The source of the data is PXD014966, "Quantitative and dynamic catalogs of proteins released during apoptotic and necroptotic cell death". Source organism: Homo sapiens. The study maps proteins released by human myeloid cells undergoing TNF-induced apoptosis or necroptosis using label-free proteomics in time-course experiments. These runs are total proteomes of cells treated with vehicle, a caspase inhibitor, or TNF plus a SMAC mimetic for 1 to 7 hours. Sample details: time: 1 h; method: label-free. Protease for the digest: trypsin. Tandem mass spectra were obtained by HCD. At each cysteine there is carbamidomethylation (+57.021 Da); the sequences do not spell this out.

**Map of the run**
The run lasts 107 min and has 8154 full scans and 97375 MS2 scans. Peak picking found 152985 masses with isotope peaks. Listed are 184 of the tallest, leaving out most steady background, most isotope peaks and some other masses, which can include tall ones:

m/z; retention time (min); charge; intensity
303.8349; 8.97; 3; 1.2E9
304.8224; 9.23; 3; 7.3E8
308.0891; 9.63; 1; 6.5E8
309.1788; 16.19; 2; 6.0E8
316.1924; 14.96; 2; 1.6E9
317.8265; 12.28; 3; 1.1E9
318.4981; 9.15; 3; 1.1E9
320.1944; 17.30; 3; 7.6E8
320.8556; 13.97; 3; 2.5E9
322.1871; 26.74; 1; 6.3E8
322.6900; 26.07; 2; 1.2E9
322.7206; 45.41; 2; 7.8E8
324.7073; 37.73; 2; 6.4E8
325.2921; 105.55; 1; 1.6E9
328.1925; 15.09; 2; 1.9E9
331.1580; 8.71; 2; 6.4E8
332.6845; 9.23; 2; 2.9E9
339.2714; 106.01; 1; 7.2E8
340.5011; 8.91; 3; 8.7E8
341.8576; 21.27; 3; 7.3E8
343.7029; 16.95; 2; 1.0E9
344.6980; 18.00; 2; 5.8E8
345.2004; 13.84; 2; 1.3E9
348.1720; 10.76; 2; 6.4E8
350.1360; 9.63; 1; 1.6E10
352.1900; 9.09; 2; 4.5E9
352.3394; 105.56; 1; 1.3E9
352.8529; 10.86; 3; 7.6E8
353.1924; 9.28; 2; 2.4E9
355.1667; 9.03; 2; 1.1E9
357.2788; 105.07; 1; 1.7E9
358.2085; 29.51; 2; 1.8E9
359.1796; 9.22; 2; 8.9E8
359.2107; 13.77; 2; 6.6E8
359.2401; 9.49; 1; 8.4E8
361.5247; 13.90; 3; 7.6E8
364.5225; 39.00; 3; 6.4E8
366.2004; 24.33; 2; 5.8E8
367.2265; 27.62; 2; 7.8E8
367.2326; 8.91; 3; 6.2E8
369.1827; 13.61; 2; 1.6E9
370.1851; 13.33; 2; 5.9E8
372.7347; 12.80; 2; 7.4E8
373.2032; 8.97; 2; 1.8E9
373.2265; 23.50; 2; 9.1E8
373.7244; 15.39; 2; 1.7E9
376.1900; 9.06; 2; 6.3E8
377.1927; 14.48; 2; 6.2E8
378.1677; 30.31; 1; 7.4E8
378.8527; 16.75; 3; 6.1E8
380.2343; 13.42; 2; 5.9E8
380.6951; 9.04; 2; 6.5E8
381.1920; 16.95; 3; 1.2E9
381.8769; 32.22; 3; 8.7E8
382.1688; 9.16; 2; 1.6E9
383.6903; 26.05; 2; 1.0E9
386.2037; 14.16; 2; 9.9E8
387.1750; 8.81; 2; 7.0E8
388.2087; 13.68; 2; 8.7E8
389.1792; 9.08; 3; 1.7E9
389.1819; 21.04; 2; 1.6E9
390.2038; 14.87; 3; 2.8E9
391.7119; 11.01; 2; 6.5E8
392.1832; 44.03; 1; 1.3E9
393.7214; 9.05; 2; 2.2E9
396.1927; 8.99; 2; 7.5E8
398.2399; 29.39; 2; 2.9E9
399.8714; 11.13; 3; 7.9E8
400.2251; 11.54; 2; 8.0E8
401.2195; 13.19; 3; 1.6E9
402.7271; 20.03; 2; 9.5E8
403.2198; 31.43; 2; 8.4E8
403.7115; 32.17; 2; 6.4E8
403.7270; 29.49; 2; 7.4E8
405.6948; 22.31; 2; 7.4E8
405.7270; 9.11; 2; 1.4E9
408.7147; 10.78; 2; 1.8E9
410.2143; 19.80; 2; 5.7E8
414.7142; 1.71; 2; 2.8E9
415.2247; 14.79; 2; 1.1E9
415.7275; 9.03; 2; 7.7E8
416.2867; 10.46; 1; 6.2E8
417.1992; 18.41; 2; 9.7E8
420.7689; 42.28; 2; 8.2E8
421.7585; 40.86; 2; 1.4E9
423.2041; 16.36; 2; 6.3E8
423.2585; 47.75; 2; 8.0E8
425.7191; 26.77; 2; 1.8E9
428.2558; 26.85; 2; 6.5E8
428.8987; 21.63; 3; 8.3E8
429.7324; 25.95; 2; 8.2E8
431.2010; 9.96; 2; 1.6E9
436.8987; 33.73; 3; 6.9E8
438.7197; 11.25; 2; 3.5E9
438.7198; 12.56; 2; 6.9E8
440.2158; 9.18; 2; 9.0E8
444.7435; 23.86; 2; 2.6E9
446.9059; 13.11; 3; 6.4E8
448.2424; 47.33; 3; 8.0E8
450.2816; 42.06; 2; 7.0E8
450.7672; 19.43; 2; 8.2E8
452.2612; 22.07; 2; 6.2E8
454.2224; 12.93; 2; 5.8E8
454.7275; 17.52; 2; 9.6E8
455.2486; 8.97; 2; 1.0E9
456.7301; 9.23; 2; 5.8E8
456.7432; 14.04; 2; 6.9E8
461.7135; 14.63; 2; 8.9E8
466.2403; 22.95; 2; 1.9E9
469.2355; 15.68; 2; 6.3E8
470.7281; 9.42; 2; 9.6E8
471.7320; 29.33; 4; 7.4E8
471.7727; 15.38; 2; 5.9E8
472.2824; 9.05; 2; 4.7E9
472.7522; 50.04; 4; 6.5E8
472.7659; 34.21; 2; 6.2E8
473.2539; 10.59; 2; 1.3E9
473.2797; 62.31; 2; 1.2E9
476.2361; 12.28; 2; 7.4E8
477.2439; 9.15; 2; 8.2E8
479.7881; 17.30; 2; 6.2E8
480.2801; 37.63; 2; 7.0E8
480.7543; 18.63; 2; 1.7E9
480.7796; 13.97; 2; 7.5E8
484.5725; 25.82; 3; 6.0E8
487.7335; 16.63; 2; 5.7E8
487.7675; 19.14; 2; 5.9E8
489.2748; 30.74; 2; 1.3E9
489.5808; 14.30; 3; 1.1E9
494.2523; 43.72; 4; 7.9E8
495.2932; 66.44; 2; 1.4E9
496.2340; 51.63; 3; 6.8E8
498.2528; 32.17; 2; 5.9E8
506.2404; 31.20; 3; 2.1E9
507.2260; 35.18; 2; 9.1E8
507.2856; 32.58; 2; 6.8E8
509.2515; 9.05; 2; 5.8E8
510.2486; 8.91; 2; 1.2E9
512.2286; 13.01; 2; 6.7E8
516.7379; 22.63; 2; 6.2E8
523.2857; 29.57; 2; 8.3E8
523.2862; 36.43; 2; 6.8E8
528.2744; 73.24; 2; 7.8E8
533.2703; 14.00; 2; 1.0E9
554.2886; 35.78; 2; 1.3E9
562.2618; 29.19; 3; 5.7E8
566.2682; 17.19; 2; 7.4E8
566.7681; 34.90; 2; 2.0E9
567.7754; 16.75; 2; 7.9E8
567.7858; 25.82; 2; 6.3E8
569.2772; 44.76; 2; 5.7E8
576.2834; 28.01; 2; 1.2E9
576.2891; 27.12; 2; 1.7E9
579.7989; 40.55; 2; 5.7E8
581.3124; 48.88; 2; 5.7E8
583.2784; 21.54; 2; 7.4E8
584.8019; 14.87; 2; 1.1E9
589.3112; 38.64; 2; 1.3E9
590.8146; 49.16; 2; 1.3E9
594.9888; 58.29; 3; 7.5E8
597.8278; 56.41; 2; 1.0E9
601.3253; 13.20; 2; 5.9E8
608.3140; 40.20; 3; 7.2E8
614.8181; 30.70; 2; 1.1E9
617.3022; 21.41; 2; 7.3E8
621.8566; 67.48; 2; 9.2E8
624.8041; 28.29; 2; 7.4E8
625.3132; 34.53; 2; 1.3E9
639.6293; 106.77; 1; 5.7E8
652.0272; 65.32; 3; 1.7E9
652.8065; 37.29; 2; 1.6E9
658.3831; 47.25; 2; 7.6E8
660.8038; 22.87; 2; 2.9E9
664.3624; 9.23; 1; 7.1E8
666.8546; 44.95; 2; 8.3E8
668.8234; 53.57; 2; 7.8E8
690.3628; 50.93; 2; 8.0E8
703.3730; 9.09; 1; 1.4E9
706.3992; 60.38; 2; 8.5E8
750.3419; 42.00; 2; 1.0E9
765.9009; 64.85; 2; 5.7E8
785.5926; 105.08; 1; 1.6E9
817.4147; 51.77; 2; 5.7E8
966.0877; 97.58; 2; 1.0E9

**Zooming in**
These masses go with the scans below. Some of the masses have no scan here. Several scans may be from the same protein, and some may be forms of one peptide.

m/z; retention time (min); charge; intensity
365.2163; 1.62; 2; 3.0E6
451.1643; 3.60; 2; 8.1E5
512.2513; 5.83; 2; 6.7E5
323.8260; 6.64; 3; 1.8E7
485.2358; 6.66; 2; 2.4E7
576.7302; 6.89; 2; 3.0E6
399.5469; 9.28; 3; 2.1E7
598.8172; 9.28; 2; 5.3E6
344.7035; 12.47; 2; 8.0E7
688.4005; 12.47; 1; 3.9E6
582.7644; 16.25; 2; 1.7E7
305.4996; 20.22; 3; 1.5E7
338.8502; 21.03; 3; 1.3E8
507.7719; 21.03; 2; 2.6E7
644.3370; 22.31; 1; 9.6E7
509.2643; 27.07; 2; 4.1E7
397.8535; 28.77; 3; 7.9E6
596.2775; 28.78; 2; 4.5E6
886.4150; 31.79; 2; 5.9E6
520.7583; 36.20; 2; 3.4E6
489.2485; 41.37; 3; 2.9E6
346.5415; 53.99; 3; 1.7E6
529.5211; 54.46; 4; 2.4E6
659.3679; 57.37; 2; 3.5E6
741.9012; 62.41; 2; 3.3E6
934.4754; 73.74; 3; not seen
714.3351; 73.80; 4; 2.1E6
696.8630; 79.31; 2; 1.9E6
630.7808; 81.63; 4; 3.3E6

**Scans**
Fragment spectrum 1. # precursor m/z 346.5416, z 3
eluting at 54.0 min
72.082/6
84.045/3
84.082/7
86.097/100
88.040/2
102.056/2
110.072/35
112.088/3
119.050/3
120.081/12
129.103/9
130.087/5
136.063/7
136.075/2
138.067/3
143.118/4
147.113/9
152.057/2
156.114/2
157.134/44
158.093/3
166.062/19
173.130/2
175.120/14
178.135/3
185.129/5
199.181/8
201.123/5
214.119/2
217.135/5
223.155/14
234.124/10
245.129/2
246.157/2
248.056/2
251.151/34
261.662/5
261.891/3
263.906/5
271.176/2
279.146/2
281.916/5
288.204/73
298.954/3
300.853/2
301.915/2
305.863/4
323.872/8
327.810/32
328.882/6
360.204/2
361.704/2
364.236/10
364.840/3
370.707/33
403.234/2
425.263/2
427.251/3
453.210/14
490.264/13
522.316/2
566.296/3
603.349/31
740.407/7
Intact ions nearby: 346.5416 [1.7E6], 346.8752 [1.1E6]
Ion assignments: 175.120: y1 +R | 288.204: y2 +L | 403.234: y3 +D | 490.264: y4 +S | 603.349: y5 +L | 740.407: y6 +H | 370.707: y6++ | 427.251: y7++ +I | 185.129: b2 +AL | 158.093: y1-NH3 | 271.176: y2-NH3 | 361.704: y6-H2O++ | 157.134: a2 | 173.130: internal-LS-CO | 201.123: internal-LS | 223.155: internal-IH-CO | 251.151: internal-IH | 364.236: internal-LIH | 453.210: internal-HLSD | 86.097: immonium L/I | 88.040: immonium D | 110.072: immonium H | 112.088: immonium R-NH3
Interpretation: ALIHLSDLR
Confidence: almost certain, 99%
Next best: none in contention
Source protein: Integrin beta-2 (ITGB2, P05107)

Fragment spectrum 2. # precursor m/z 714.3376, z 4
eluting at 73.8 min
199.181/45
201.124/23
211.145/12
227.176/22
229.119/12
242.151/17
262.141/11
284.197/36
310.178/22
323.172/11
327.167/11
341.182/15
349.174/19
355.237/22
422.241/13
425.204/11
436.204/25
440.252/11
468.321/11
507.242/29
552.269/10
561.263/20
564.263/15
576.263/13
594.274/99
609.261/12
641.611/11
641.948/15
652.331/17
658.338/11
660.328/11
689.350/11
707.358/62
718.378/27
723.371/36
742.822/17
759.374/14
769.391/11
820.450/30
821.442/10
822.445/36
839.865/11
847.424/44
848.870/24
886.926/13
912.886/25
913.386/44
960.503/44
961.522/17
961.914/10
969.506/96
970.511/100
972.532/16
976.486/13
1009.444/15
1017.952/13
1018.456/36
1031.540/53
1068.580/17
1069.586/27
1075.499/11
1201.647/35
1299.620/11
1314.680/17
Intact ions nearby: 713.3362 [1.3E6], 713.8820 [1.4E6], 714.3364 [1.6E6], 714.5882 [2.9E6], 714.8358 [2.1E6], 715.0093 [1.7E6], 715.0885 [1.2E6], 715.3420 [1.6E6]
Ion assignments: 262.141: y2 +DK | 349.174: y3 +S | 436.204: y4 +S | 507.242: y5 +A | 594.274: y6 +S | 707.358: y7 +I | 820.450: y8 +I | 211.145: b2 +LP | 976.486: b10 | 912.886: b17++ | 1017.952: b19++ +PI | 576.263: y6-H2O | 689.350: y7-H2O | 1009.444: b19-NH3++ | 913.386: b17++ isotope
Interpretation: LPGHAGSINEVAFHPDEPIIISASSDK with an iron(III) ion in place of three protons (+52.911 Da) (unlocalised)
Confidence: about even, 40%
Next best: none in contention
Source protein: U5 small nuclear ribonucleoprotein 40 kDa protein (SNRNP40, Q96DI7), if the peptide is right

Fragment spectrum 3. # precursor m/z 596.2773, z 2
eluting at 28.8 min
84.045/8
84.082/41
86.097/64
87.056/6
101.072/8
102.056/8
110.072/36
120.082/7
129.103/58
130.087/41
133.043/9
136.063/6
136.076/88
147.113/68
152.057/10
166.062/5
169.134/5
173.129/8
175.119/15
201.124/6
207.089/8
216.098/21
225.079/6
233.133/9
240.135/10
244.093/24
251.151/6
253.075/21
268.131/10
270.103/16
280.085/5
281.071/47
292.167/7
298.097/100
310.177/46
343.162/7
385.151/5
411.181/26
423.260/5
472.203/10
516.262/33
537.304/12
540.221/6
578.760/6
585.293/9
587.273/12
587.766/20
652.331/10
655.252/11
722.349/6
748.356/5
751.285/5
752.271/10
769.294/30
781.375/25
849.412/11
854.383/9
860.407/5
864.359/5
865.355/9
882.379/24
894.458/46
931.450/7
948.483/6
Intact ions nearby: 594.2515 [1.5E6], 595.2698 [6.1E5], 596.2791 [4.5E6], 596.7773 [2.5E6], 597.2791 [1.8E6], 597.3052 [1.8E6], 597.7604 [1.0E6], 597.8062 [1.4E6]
Ion assignments: 147.113: y1 +K | 310.177: y2 +Y | 423.260: y3 +L | 537.304: y4 +N | 652.331: y5 +D | 781.375: y6 +E | 894.458: y7 +L | 516.262: y8++ +H | 298.097: b2 +CH | 411.181: b3 +L | 540.221: b4 +E | 655.252: b5 +D | 769.294: b6 +N | 385.151: b6++ | 882.379: b7 +L | 129.103: y1-H2O | 130.087: y1-NH3 | 292.167: y2-H2O | 280.085: b2-H2O | 751.285: b6-H2O | 752.271: b6-NH3 | 865.355: b7-NH3 | 133.043: a1 | 270.103: a2 | 854.383: a7 | 587.273: precursor-H2O++ | 587.766: precursor-NH3++ | 251.151: internal-HL | 343.162: internal-DNL | 472.203: internal-LEDN | 84.045: immonium E-H2O | 84.082: immonium K-NH3 | 86.097: immonium L/I | 87.056: immonium N | 102.056: immonium E | 110.072: immonium H | 136.076: immonium Y
Interpretation: CHLEDNLYK
Confidence: almost certain, 99%
Next best: none in contention
Source protein: Integrin beta-2 (ITGB2, P05107)

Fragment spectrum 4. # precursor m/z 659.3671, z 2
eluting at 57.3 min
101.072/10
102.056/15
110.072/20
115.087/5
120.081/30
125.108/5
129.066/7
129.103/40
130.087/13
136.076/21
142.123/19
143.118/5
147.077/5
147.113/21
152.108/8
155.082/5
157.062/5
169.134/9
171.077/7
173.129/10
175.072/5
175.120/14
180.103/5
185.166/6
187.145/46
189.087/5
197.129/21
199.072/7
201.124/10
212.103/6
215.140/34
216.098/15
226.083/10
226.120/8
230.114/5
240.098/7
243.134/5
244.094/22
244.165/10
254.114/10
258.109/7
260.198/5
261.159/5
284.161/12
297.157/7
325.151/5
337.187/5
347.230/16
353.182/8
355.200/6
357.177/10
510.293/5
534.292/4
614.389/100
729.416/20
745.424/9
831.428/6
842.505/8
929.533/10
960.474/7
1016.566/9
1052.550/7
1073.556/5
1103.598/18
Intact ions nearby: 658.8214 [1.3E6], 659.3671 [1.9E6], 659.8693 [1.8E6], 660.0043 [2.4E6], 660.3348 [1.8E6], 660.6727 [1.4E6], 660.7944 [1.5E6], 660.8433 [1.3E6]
Ion assignments: 147.113: y1 +K | 260.198: y2 +I | 347.230: y3 +S | 614.389: y6 +PGL | 729.416: y7 +D | 842.505: y8 +I | 929.533: y9 +S | 1016.566: y10 +S | 1103.598: y11 +S | 215.140: b2 +LT | 129.103: y1-H2O | 130.087: y1-NH3 | 197.129: b2-H2O | 284.161: b3-H2O | 187.145: a2 | 147.077: internal-SS-CO | 155.082: internal-PG | 157.062: internal-SS-H2O | 171.077: internal-TS-H2O | 173.129: internal-SI-CO | 175.072: internal-SS | 189.087: internal-TS | 201.124: internal-SI | 355.200: internal-PGLS
Interpretation: LTSSSIDPGLSIK
Confidence: almost certain, 99%
Next best: none in contention
Source protein: Deoxynucleotidyltransferase terminal-interacting protein 2 (DNTTIP2, Q5QJE6)

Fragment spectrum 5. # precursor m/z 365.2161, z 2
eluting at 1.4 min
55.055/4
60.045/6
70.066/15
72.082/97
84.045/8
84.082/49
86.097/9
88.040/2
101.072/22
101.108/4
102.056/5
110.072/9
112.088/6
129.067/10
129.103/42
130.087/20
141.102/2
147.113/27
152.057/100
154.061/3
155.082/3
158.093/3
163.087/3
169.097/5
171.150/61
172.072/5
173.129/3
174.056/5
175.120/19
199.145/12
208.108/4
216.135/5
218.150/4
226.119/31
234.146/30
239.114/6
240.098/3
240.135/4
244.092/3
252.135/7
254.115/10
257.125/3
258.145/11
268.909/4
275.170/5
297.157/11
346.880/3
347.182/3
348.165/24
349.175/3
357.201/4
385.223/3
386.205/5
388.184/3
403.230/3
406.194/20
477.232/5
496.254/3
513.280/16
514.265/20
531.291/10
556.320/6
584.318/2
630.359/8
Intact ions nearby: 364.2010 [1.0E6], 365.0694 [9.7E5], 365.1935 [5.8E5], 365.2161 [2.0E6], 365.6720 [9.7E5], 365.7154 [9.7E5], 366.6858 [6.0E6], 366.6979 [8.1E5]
Ion assignments: 147.113: y1 +K | 129.103: y1-H2O | 130.087: y1-NH3 | 240.135: b2-NH3 | 101.108: a1 | 60.045: immonium S | 70.066: immonium P | 84.045: immonium Q-NH3 | 84.082: immonium K-NH3 | 101.072: immonium Q
Interpretation: KQAASPK
Confidence: less likely, 30%
Next best: KQAAPSK (less likely, 5%)
Source protein: Solute carrier family 26 member 6 (SLC26A6, Q9BXS9), if the peptide is right

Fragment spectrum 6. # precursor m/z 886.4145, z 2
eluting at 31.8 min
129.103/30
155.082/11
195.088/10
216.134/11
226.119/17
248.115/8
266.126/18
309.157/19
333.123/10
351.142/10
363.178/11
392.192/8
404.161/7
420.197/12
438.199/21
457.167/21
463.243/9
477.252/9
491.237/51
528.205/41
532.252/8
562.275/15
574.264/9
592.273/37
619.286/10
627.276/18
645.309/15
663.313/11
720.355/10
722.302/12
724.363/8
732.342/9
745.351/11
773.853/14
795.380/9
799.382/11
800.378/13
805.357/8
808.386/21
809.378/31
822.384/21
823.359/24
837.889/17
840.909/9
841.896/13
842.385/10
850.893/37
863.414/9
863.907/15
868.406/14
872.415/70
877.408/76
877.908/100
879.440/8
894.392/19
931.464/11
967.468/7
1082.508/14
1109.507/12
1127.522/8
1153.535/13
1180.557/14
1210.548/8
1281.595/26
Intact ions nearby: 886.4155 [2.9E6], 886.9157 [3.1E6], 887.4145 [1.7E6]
Ion assignments: no assignments
Interpretation: not identified

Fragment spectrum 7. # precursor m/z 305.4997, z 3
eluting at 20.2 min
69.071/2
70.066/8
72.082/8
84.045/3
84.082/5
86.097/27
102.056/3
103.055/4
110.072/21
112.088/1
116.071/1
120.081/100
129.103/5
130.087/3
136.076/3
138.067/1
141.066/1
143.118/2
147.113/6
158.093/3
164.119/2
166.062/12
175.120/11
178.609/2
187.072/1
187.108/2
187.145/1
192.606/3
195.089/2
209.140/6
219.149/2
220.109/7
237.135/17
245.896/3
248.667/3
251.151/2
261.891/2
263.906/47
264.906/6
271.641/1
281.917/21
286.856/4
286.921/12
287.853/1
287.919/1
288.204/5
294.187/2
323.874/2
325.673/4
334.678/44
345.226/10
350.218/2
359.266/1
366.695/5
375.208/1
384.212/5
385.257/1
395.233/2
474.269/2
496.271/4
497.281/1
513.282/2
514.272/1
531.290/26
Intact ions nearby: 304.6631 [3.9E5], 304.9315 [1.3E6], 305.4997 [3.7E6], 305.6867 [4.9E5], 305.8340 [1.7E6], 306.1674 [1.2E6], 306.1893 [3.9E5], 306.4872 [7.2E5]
Ion assignments: 175.120: y1 +R | 288.204: y2 +L | 345.226: y3 +G | 474.269: y4 +E | 531.290: y5 +G | 334.678: y6++ +H | 384.212: y7++ +V | 192.606: b3++ +FVH | 158.093: y1-NH3 | 513.282: y5-H2O | 325.673: y6-H2O++ | 375.208: y7-H2O++ | 219.149: a2 | 187.072: internal-GE | 195.089: internal-HG | 209.140: internal-VH-CO | 237.135: internal-VH | 72.082: immonium V | 84.045: immonium E-H2O | 86.097: immonium L/I | 102.056: immonium E | 110.072: immonium H | 112.088: immonium R-NH3 | 120.081: immonium F
Interpretation: FVHGEGLR
Confidence: almost certain, 99%
Next best: none in contention
Source protein: Translocator protein (TSPO, P30536)

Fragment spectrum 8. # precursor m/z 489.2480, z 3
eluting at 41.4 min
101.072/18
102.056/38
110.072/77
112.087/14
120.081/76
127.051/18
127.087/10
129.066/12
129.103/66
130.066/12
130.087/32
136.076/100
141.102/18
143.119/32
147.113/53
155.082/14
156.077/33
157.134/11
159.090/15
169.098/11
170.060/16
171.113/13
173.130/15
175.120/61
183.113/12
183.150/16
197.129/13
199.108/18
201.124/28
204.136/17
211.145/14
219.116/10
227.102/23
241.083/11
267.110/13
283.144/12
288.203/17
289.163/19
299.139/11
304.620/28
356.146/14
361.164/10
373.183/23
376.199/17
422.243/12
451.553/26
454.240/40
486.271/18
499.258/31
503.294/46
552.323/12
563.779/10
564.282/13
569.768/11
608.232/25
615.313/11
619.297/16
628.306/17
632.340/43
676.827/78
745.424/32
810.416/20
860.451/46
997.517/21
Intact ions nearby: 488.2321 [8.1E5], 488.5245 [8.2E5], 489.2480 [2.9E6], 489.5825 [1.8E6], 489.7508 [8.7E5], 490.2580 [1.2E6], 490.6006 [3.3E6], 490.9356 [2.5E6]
Ion assignments: 175.120: y1 +R | 288.203: y2 +I | 503.294: y4 +SQ | 632.340: y5 +E | 745.424: y6 +L | 860.451: y7 +D | 997.517: y8 +H | 499.258: y8++ | 563.779: y9++ +E | 628.306: y10++ +E | 676.827: y11++ +P | 451.553: y11+++ | 211.145: b2 +IP | 361.164: b6++ | 486.271: y4-NH3 | 615.313: y5-NH3 | 619.297: y10-H2O++ | 183.150: a2 | 356.146: internal-PEE | 608.232: internal-PEEHD | 101.072: immonium Q | 102.056: immonium E | 110.072: immonium H | 112.087: immonium R-NH3 | 564.282: y9++ isotope
Interpretation: IPEEHDLESQIR
Confidence: almost certain, 99%
Next best: none in contention
Source protein: Regulatory-associated protein of mTOR (RPTOR, Q8N122)

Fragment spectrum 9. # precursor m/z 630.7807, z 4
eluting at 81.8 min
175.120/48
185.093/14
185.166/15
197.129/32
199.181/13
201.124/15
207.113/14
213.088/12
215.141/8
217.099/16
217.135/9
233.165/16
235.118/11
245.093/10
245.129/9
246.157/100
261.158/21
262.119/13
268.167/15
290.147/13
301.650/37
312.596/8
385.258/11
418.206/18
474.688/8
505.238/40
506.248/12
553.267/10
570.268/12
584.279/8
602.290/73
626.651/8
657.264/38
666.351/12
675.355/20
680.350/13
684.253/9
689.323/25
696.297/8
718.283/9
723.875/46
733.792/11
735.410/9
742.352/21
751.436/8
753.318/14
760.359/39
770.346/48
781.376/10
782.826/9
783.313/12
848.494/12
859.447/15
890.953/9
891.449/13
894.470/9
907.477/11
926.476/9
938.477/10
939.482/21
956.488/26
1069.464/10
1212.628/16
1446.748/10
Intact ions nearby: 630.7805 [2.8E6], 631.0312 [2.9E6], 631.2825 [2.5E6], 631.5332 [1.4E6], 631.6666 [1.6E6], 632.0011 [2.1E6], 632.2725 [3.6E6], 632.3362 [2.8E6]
Ion assignments: 175.120: y1 +R | 246.157: y2 +A | 418.206: y4 +GD | 505.238: y5 +S | 602.290: y6 +P | 301.650: y6++ | 689.323: y7 +S | 760.359: y8 +A | 956.488: y10 +PV | 262.119: b2 +FN | 657.264: b5 +EEH | 770.346: b6 +I | 782.826: b13++ | 584.279: y6-H2O | 742.352: y8-H2O | 938.477: y10-H2O | 245.093: b2-NH3 | 753.318: b6-NH3 | 185.093: internal-SP | 197.129: internal-VP | 217.135: internal-PF-CO | 245.129: internal-PF | 268.167: internal-PVA
Interpretation: FNEEHIPDSPFVVPVASPSGDAR and an iron(III) ion in place of three protons (+52.911 Da), position not fixed by the fragments
Confidence: highly likely, 90%
Next best: none in contention
Source protein: Filamin-A (FLNA, P21333)

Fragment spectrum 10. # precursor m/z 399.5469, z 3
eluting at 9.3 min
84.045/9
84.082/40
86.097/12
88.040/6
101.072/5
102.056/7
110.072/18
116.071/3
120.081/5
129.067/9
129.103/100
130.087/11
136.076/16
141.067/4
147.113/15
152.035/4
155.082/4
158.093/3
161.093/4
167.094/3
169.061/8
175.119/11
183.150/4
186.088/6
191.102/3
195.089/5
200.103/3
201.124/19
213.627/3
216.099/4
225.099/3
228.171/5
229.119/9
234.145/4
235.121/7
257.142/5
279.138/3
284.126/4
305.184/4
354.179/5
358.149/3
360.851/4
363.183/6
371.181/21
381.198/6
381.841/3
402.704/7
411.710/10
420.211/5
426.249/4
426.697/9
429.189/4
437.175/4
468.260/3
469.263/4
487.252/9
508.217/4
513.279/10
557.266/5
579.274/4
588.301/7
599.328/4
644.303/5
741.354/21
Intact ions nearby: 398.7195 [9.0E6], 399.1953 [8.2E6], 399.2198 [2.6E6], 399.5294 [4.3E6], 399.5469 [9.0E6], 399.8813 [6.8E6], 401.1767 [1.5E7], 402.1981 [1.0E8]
Ion assignments: 147.113: y1 +K | 234.145: y2 +S | 305.184: y3 +A | 420.211: y4 +D | 557.266: y5 +H | 279.138: y5++ | 644.303: y6 +S | 741.354: y7 +P | 371.181: y7++ | 228.171: b2 +VK | 129.103: y1-H2O | 130.087: y1-NH3 | 426.697: y8-H2O++ | 508.217: internal-PSHDA | 84.045: immonium E-H2O | 84.082: immonium K-NH3 | 88.040: immonium D | 102.056: immonium E | 110.072: immonium H
Interpretation: VKVEPSHDASK
Confidence: almost certain, 99%
Next best: none in contention
Source protein: Filamin-A (FLNA, P21333)

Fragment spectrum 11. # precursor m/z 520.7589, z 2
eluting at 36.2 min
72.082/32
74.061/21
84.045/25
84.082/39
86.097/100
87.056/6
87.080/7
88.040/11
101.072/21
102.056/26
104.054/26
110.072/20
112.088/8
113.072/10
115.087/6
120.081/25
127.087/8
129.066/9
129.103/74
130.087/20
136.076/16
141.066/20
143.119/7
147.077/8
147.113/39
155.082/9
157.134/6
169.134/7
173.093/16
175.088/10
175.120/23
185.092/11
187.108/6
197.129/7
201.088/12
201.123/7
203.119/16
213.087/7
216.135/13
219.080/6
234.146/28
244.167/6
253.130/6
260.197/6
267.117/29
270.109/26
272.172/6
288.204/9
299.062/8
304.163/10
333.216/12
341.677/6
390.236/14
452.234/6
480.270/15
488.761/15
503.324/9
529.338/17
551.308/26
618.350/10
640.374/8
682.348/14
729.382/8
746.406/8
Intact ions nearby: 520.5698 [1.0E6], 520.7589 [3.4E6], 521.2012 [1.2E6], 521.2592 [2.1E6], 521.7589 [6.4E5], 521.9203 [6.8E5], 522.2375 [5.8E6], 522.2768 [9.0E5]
Ion assignments: 147.113: y1 +K | 234.146: y2 +S | 333.216: y3 +V | 390.236: y4 +G | 503.324: y5 +I | 618.350: y6 +D | 746.406: y7 +Q | 129.103: y1-H2O | 130.087: y1-NH3 | 216.135: y2-H2O | 187.108: y4-NH3++ | 729.382: y7-NH3 | 267.117: a2 | 488.761: precursor-CH4SO++ | 72.082: immonium V | 84.045: immonium Q-NH3 | 84.082: immonium K-NH3 | 86.097: immonium L/I | 88.040: immonium D | 101.072: immonium Q | 104.054: immonium M | 120.081: immonium F
Interpretation: M[Oxidation]FQDIGVSK
Confidence: almost certain, 99%
Next best: none in contention
Source protein: Cullin-1 (CUL1, Q13616)

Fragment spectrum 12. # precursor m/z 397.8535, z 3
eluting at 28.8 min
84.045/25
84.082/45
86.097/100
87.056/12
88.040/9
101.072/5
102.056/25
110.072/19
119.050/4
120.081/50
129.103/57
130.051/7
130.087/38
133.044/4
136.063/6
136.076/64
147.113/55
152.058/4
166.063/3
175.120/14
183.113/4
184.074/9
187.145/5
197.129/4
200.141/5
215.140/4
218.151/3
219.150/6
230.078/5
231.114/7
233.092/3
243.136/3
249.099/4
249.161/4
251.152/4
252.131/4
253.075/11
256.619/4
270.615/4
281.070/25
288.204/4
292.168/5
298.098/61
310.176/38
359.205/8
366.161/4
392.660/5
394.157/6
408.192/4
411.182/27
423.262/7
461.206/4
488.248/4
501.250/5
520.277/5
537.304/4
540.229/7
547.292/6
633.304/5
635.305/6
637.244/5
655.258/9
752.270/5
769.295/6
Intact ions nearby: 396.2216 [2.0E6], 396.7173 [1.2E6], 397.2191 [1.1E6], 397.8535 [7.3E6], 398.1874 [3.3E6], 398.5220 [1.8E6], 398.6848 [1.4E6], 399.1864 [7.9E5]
The same neutral mass as scan 3, in a different charge state and at about the same time. Shared peaks include scan 3's b3, b4, b5, b6, y1, y2, y3 and y4.
Ion assignments: 147.113: y1 +K | 310.176: y2 +Y | 423.262: y3 +L | 537.304: y4 +N | 298.098: b2 +CH | 411.182: b3 +L | 540.229: b4 +E | 270.615: b4++ | 655.258: b5 +D | 769.295: b6 +N | 129.103: y1-H2O | 130.087: y1-NH3 | 292.168: y2-H2O | 520.277: y4-NH3 | 635.305: y5-NH3 | 637.244: b5-H2O | 752.270: b6-NH3 | 133.044: a1 | 215.140: internal-LE-CO | 230.078: internal-DN | 243.136: internal-LE | 251.152: internal-HL | 84.045: immonium E-H2O | 84.082: immonium K-NH3 | 86.097: immonium L/I | 87.056: immonium N | 88.040: immonium D | 102.056: immonium E | 110.072: immonium H | 136.076: immonium Y
Interpretation: CHLEDNLYK
Confidence: almost certain, 99%
Next best: none in contention
Source protein: Integrin beta-2 (ITGB2, P05107)

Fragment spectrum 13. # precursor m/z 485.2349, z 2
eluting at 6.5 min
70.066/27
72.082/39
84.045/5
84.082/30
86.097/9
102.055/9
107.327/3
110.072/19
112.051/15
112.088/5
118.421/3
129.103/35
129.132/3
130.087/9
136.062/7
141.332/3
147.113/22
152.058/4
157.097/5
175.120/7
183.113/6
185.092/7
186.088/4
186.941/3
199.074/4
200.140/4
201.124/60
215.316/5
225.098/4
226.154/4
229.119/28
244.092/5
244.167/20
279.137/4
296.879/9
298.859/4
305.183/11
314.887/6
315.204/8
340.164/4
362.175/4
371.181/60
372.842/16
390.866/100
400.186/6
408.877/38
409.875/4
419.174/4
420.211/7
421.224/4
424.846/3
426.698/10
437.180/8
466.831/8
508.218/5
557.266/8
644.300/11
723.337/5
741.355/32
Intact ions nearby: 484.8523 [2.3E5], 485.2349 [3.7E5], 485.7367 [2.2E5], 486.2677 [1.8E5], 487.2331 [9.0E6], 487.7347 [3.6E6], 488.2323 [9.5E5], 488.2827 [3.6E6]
Compared with scan 10, the neutral mass is about 227.16 Da lighter. Shared peaks include scan 10's y1, y3, y4, y5, y5++, y6, y7 and y7++.
Ion assignments: 147.113: y1 +K | 305.183: y3 +AS | 420.211: y4 +D | 557.266: y5 +H | 279.137: y5++ | 644.300: y6 +S | 741.355: y7 +P | 371.181: y7++ | 229.119: b2 +VE | 129.103: y1-H2O | 130.087: y1-NH3 | 723.337: y7-H2O | 362.175: y7-H2O++ | 426.698: y8-H2O++ | 201.124: a2 | 157.097: internal-PS-CO | 185.092: internal-PS | 225.098: internal-SH | 437.180: internal-PSHD | 508.218: internal-PSHDA | 70.066: immonium P | 72.082: immonium V | 84.045: immonium E-H2O | 84.082: immonium K-NH3 | 102.055: immonium E | 110.072: immonium H
Interpretation: VEPSHDASK
Confidence: almost certain, 99%
Next best: none in contention
Source protein: Filamin-A (FLNA, P21333)

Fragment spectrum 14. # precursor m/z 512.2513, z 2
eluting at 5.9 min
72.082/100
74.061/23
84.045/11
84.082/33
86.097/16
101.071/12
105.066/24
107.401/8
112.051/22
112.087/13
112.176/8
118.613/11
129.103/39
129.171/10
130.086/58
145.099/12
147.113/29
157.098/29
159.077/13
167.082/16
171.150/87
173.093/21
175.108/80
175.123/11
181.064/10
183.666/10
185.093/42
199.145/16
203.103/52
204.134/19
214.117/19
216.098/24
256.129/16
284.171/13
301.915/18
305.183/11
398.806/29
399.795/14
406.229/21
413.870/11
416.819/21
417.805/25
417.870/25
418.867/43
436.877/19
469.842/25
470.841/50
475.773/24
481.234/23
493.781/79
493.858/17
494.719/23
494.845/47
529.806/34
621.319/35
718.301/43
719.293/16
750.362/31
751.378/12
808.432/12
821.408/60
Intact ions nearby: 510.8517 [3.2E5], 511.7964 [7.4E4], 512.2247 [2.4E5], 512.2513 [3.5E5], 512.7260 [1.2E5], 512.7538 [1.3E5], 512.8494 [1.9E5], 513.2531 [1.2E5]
Ion assignments: 147.113: y1 +K | 204.134: y2 +G | 305.183: y3 +T | 406.229: y4 +T | 621.319: y6 +SQ | 750.362: y7 +E | 821.408: y8 +A | 203.103: b2 +TT | 129.103: y1-H2O | 130.086: y1-NH3 | 185.093: b2-H2O | 256.129: b3-H2O | 74.061: a1 | 175.108: a2 | 84.045: immonium E-H2O | 84.082: immonium K-NH3 | 101.071: immonium Q
Interpretation: TTAESQTTGK
Confidence: almost certain, 99%
Next best: none in contention
Source protein: Deoxynucleotidyltransferase terminal-interacting protein 2 (DNTTIP2, Q5QJE6)

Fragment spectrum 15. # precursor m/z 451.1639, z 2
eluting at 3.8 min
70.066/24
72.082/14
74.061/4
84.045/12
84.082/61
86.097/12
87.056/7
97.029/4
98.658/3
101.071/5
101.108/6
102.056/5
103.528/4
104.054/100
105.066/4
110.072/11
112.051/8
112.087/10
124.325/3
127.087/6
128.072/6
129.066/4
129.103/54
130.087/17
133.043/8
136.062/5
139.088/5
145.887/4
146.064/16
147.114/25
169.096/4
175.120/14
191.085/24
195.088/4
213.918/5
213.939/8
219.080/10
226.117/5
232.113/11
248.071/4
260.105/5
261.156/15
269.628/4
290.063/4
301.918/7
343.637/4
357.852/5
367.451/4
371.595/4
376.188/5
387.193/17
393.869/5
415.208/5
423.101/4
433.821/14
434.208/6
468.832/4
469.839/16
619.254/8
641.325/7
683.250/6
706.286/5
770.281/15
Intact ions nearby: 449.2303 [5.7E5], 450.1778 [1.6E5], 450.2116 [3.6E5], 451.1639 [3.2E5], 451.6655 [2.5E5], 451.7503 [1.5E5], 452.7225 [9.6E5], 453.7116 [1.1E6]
Ion assignments: 147.114: y1 +K | 261.156: y2 +N | 376.188: y3 +D | 683.250: y5 +CM[Oxidation] | 770.281: y6 +S | 219.080: b2 +MS | 129.103: y1-H2O | 130.087: y1-NH3 | 619.254: y5-CH4SO | 706.286: y6-CH4SO | 191.085: a2 | 423.101: internal-CM[Oxidation]D | 84.082: immonium K-NH3 | 87.056: immonium N | 101.108: immonium K | 104.054: immonium M | 133.043: immonium C(cam)
Interpretation: MSCM[Oxidation]DNK
Confidence: almost certain, 99%
Next best: none in contention
Source protein: Filamin-A (FLNA, P21333)

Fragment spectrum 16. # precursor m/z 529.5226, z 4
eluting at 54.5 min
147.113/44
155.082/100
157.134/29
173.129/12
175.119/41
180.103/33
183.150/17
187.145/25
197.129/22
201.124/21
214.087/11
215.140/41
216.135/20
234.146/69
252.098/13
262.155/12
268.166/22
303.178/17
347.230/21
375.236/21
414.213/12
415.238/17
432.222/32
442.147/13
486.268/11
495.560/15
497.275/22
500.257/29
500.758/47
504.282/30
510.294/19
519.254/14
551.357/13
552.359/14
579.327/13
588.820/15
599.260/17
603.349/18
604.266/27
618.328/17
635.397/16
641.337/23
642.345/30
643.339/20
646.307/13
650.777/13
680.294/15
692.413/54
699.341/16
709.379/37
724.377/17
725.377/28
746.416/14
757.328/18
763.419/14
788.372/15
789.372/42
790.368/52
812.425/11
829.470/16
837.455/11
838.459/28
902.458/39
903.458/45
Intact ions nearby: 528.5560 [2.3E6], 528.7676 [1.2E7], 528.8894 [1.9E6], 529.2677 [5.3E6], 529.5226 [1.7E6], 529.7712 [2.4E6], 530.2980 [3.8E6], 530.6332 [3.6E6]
Ion assignments: 175.119: y1 +R | 519.254: y5 | 618.328: y6 +V | 746.416: y7 +K | 588.820: y11++ | 709.379: y14++ +PGS | 599.260: b5
Interpretation: FADQHVPGSPFSVKVTGEGR
Confidence: highly likely, 90%
Next best: none in contention
Source protein: Filamin-A (FLNA, P21333)
Likely interfering peptide: GPLM[Oxidation]MYISK (2+), giving 147.113: y1 | 155.082: b2 | 234.146: y2 | 268.166: b3 | 347.230: y3 | 510.294: y4 | 641.337: y5 | 788.372: y6

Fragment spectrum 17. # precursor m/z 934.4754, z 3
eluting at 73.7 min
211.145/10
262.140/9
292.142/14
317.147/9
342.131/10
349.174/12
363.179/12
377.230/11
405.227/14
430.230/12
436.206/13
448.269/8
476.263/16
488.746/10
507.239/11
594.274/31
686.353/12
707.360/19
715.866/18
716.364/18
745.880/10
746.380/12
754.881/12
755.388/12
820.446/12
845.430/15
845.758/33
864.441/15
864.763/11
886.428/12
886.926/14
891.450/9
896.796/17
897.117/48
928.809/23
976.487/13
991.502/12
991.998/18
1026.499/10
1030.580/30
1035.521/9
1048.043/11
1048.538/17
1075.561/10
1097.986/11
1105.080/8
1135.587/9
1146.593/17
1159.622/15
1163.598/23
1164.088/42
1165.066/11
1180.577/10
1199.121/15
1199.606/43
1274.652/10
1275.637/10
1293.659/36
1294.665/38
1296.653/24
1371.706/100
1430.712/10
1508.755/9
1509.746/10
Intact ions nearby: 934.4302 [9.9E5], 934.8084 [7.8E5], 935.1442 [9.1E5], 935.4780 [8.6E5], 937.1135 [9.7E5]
Ion assignments: 262.140: y2 +DK | 349.174: y3 +S | 436.206: y4 +S | 507.239: y5 +A | 594.274: y6 +S | 707.360: y7 +I | 820.446: y8 +I | 1030.580: y10 +PI | 1159.622: y11 +E | 1274.652: y12 +D | 1371.706: y13 +P | 686.353: y13++ | 1508.755: y14 +H | 754.881: y14++ | 1163.598: y22++ | 1199.121: y23++ +A | 845.430: y24+++ +H | 211.145: b2 +LP | 405.227: b4 +GH | 476.263: b5 +A | 976.487: b10 | 488.746: b10++ | 1075.561: b11 +V | 1146.593: b12 +A | 1293.659: b13 +F | 1430.712: b14 +H | 715.866: b14++ | 886.428: b17++ +PDE | 991.502: b19++ +PI | 1048.043: b20++ +I | 745.880: y14-H2O++ | 746.380: y14-NH3++ | 1026.499: y19-NH3++ | 1275.637: b13-H2O | 1509.746: b15-H2O | 755.388: b15-H2O++ | 377.230: a4 | 448.269: a5 | 928.809: precursor-NH3+++ | 292.142: internal-PGH | 342.131: internal-PDE | 363.179: internal-PGHA | 716.364: b14++ isotope | 845.758: y24+++ isotope | 886.926: b17++ isotope | 991.998: b19++ isotope | 1048.538: b20++ isotope | 1294.665: b13 isotope
Interpretation: LPGHAGSINEVAFHPDEPIIISASSDK
Confidence: almost certain, 99%
Next best: none in contention
Source protein: U5 small nuclear ribonucleoprotein 40 kDa protein (SNRNP40, Q96DI7)

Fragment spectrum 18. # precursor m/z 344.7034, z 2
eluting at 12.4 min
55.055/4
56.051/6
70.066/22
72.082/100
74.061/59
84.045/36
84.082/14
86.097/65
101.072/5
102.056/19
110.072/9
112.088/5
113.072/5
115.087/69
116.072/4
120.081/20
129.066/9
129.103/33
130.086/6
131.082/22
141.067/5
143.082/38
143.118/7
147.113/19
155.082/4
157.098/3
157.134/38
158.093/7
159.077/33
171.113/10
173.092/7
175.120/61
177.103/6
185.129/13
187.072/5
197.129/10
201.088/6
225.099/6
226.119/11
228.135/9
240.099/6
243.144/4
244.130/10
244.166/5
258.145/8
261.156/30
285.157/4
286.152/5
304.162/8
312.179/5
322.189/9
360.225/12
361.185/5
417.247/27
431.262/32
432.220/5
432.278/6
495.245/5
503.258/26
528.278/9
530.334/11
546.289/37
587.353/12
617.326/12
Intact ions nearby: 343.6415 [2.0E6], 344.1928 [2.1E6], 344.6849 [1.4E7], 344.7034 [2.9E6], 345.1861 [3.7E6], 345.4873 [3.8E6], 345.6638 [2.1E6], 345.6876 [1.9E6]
Ion assignments: 147.113: y1 +K | 261.156: y2 +N | 360.225: y3 +V | 431.262: y4 +A | 530.334: y5 +V | 587.353: y6 +G | 159.077: b2 +TG | 258.145: b3 +V | 129.103: y1-H2O | 130.086: y1-NH3 | 243.144: y2-H2O | 244.130: y2-NH3 | 141.067: b2-H2O | 74.061: a1 | 131.082: a2 | 228.135: internal-GVA | 285.157: internal-AVN | 72.082: immonium V | 84.082: immonium K-NH3
Interpretation: TGVAVNK
Confidence: almost certain, 99%
Next best: none in contention
Source protein: Filamin-A (FLNA, P21333)

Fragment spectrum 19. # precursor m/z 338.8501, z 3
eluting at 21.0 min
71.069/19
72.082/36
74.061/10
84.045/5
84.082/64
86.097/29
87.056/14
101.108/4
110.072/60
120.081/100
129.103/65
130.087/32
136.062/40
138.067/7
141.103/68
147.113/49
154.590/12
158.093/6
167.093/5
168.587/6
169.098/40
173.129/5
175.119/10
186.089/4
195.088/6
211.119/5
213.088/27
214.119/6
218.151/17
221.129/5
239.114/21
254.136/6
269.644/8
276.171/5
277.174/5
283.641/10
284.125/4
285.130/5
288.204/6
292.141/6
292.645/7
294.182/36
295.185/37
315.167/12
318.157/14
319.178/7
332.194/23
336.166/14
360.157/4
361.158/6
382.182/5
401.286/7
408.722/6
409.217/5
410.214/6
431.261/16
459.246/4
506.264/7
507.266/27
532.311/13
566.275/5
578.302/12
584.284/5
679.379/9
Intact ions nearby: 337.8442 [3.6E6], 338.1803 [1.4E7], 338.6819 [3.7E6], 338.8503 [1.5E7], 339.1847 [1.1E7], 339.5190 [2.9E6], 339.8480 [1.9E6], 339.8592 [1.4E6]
Ion assignments: 147.113: y1 +K | 74.061: y1++ | 218.151: y2 +A | 332.194: y3 +N | 431.261: y4 +V | 532.311: y5 +T | 679.379: y6 +F | 408.722: y7++ +H | 459.246: y8++ +T | 336.166: b3 +PTH | 168.587: b3++ | 584.284: b5 +FT | 292.645: b5++ | 129.103: y1-H2O | 130.087: y1-NH3 | 315.167: y3-NH3 | 318.157: b3-H2O | 566.275: b5-H2O | 283.641: b5-H2O++ | 158.093: internal-NA-CO | 186.089: internal-NA | 211.119: internal-TH-CO | 214.119: internal-VN | 239.114: internal-TH | 72.082: immonium V | 84.082: immonium K-NH3 | 87.056: immonium N | 101.108: immonium K | 110.072: immonium H | 120.081: immonium F
Interpretation: PTHFTVNAK
Confidence: almost certain, 99%
Next best: none in contention
Source protein: Filamin-A (FLNA, P21333)

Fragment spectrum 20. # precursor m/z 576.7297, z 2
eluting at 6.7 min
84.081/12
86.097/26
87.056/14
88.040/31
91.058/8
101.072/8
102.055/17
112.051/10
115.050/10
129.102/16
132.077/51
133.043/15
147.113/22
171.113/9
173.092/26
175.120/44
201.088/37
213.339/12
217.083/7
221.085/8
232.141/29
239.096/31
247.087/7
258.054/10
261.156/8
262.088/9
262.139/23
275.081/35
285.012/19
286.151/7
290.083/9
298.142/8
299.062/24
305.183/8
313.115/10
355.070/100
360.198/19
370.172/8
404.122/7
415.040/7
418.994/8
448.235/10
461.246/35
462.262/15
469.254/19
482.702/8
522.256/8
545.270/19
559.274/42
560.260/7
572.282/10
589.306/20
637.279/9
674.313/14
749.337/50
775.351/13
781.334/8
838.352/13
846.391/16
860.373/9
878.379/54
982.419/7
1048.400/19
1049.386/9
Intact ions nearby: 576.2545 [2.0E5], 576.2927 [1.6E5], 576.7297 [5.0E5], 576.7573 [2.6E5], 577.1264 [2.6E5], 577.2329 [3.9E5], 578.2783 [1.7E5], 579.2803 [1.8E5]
Ion assignments: 175.120: y1 +R | 232.141: y2 +G | 360.198: y3 +Q | 461.246: y4 +T | 589.306: y5 +Q | 749.337: y6 +C | 878.379: y7 +E | 275.081: b2 +NC | 404.122: b3 +E | 572.282: y5-NH3 | 286.151: y5-H2O++ | 860.373: y7-H2O | 258.054: b2-NH3 | 87.056: a1 | 247.087: a2 | 101.072: immonium Q | 102.055: immonium E | 133.043: immonium C(cam)
Interpretation: NCECQTQGR
Confidence: almost certain, 99%
Next best: none in contention
Source protein: Integrin beta-2 (ITGB2, P05107)

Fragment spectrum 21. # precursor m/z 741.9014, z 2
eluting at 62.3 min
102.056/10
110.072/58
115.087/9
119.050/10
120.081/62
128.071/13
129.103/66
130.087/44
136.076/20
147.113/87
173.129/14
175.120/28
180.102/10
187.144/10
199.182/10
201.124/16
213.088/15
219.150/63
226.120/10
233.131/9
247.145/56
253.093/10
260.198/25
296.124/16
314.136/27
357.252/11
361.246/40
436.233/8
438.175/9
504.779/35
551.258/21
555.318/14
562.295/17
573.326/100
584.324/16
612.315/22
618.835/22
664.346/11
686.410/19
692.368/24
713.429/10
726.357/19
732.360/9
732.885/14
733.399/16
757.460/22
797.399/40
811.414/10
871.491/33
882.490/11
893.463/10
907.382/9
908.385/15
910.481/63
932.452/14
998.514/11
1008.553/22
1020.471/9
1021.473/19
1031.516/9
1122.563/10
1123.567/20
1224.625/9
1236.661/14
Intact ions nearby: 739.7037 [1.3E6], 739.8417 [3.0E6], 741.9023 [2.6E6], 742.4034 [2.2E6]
Ion assignments: 147.113: y1 +K | 260.198: y2 +L | 361.246: y3 +T | 573.326: y5 +PD | 686.410: y6 +L | 871.491: y8 +NA | 1008.553: y9 +H | 504.779: y9++ | 562.295: y10++ +D | 1236.661: y11 +L | 618.835: y11++ | 692.368: y12++ +F | 247.145: b2 +VF | 612.315: b5 +LDH | 726.357: b6 +N | 797.399: b7 +A | 910.481: b8 +L | 1122.563: b10 +PD | 129.103: y1-H2O | 130.087: y1-NH3 | 555.318: y5-H2O | 893.463: b8-NH3 | 219.150: a2 | 584.324: a5 | 882.490: a8 | 213.088: internal-PD | 253.093: internal-DH | 296.124: internal-PDT-H2O | 314.136: internal-PDT | 436.233: internal-HNAL | 438.175: internal-DHNA | 110.072: immonium H | 120.081: immonium F
Interpretation: VFLDHNALPDTLK
Confidence: almost certain, 99%
Next best: none in contention
Source protein: Integrin beta-2 (ITGB2, P05107)

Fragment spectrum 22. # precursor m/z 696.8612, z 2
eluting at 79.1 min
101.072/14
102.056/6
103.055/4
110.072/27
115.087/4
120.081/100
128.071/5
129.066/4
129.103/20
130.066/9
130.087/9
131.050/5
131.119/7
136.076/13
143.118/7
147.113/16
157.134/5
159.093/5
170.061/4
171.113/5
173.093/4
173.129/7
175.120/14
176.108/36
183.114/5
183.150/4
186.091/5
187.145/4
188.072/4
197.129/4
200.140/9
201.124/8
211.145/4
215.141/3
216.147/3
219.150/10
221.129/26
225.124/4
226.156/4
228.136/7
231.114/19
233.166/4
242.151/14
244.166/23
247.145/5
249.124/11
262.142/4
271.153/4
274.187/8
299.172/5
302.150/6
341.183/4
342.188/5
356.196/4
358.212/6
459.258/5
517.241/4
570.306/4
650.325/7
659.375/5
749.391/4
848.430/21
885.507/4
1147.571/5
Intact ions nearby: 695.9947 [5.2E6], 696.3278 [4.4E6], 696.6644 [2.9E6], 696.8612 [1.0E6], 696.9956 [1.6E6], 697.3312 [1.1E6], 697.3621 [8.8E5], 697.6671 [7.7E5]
Ion assignments: no assignments
Interpretation: none found

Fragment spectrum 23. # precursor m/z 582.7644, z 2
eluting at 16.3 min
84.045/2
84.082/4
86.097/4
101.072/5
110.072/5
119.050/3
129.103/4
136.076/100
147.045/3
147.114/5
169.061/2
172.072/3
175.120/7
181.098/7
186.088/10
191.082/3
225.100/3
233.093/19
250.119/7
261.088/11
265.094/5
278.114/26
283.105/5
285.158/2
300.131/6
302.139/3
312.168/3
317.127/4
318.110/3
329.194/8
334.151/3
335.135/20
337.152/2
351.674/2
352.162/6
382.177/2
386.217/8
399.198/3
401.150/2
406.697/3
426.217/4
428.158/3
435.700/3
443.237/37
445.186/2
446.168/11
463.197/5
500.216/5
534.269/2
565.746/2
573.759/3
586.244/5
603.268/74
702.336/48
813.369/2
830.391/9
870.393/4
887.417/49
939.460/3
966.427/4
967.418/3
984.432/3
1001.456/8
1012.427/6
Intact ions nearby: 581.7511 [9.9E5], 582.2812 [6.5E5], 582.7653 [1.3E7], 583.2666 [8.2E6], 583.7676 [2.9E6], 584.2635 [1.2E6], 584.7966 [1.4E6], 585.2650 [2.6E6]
Ion assignments: 175.120: y1 +R | 329.194: y3 +PG | 386.217: y4 +G | 443.237: y5 +G | 603.268: y6 +C | 302.139: y6++ | 702.336: y7 +V | 351.674: y7++ | 830.391: y8 +Q | 887.417: y9 +G | 1001.456: y10 +N | 278.114: b2 +YN | 335.135: b3 +G | 463.197: b4 +Q | 312.168: y3-NH3 | 586.244: y6-NH3 | 813.369: y8-NH3 | 870.393: y9-NH3 | 435.700: y9-NH3++ | 984.432: y10-NH3 | 261.088: b2-NH3 | 317.127: b3-H2O | 318.110: b3-NH3 | 445.186: b4-H2O | 446.168: b4-NH3 | 250.119: a2 | 573.759: precursor-H2O++ | 172.072: internal-NG | 186.088: internal-GQ | 285.158: internal-GQV | 300.131: internal-NGQ | 399.198: internal-NGQV | 84.045: immonium Q-NH3 | 101.072: immonium Q | 136.076: immonium Y
Interpretation: YNGQVCGGPGR
Confidence: almost certain, 99%
Next best: none in contention
Source protein: Integrin beta-2 (ITGB2, P05107)

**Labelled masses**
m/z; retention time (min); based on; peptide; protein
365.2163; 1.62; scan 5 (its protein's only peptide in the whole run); KQAASPK (only a guess); SLC26A6, if the peptide is right (rests on one peptide)
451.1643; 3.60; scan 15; MSCM[Oxidation]DNK; FLNA
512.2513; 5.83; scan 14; TTAESQTTGK; DNTTIP2
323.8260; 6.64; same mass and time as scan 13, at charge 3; VEPSHDASK; FLNA
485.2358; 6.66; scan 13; VEPSHDASK; FLNA
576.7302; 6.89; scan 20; NCECQTQGR; ITGB2
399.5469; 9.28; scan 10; VKVEPSHDASK; FLNA
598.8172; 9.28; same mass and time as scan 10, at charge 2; VKVEPSHDASK; FLNA
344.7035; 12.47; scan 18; TGVAVNK; FLNA
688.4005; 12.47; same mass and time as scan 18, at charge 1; TGVAVNK; FLNA
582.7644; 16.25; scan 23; YNGQVCGGPGR; ITGB2
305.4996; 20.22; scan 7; FVHGEGLR; TSPO
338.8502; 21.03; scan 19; PTHFTVNAK; FLNA
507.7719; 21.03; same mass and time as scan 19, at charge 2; PTHFTVNAK; FLNA
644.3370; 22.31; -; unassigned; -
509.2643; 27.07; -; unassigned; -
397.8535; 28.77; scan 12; CHLEDNLYK; ITGB2
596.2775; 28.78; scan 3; CHLEDNLYK; ITGB2
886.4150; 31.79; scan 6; unassigned; -
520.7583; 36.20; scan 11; M[Oxidation]FQDIGVSK; CUL1
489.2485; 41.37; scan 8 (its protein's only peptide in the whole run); IPEEHDLESQIR; RPTOR (rests on one peptide)
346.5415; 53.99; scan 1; ALIHLSDLR; ITGB2
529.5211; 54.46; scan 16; FADQHVPGSPFSVKVTGEGR; FLNA
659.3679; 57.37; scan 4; LTSSSIDPGLSIK; DNTTIP2
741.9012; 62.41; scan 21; VFLDHNALPDTLK; ITGB2
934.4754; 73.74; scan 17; LPGHAGSINEVAFHPDEPIIISASSDK; SNRNP40
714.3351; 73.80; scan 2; LPGHAGSINEVAFHPDEPIIISASSDK and an iron(III) ion in place of three protons (+52.911 Da), position not fixed by the fragments (only a guess); SNRNP40, if the peptide is right
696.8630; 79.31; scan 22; unassigned; -
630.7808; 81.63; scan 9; FNEEHIPDSPFVVPVASPSGDAR plus an iron(III) ion in place of three protons (+52.911 Da), site not determined; FLNA

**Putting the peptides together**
- Scans 1, 3, 12, 20, 21 and 23: 5 peptides of Integrin beta-2 (ITGB2, P05107). These scans cover residues 286-294, 367-379, 480-488, 544-554 and 725-733 of its 769 residues.
- Scans 4 and 14: 2 peptides of Deoxynucleotidyltransferase terminal-interacting protein 2 (DNTTIP2, Q5QJE6). These scans cover residues 45-54 and 559-571 of its 756 residues.
- Scans 9, 10, 13, 15, 16, 18 and 19: 7 peptides of Filamin-A (FLNA, P21333). These scans cover residues 685-691, 864-874, 892-900, 1400-1406, 2120-2139 and 2311-2333 of its 2647 residues.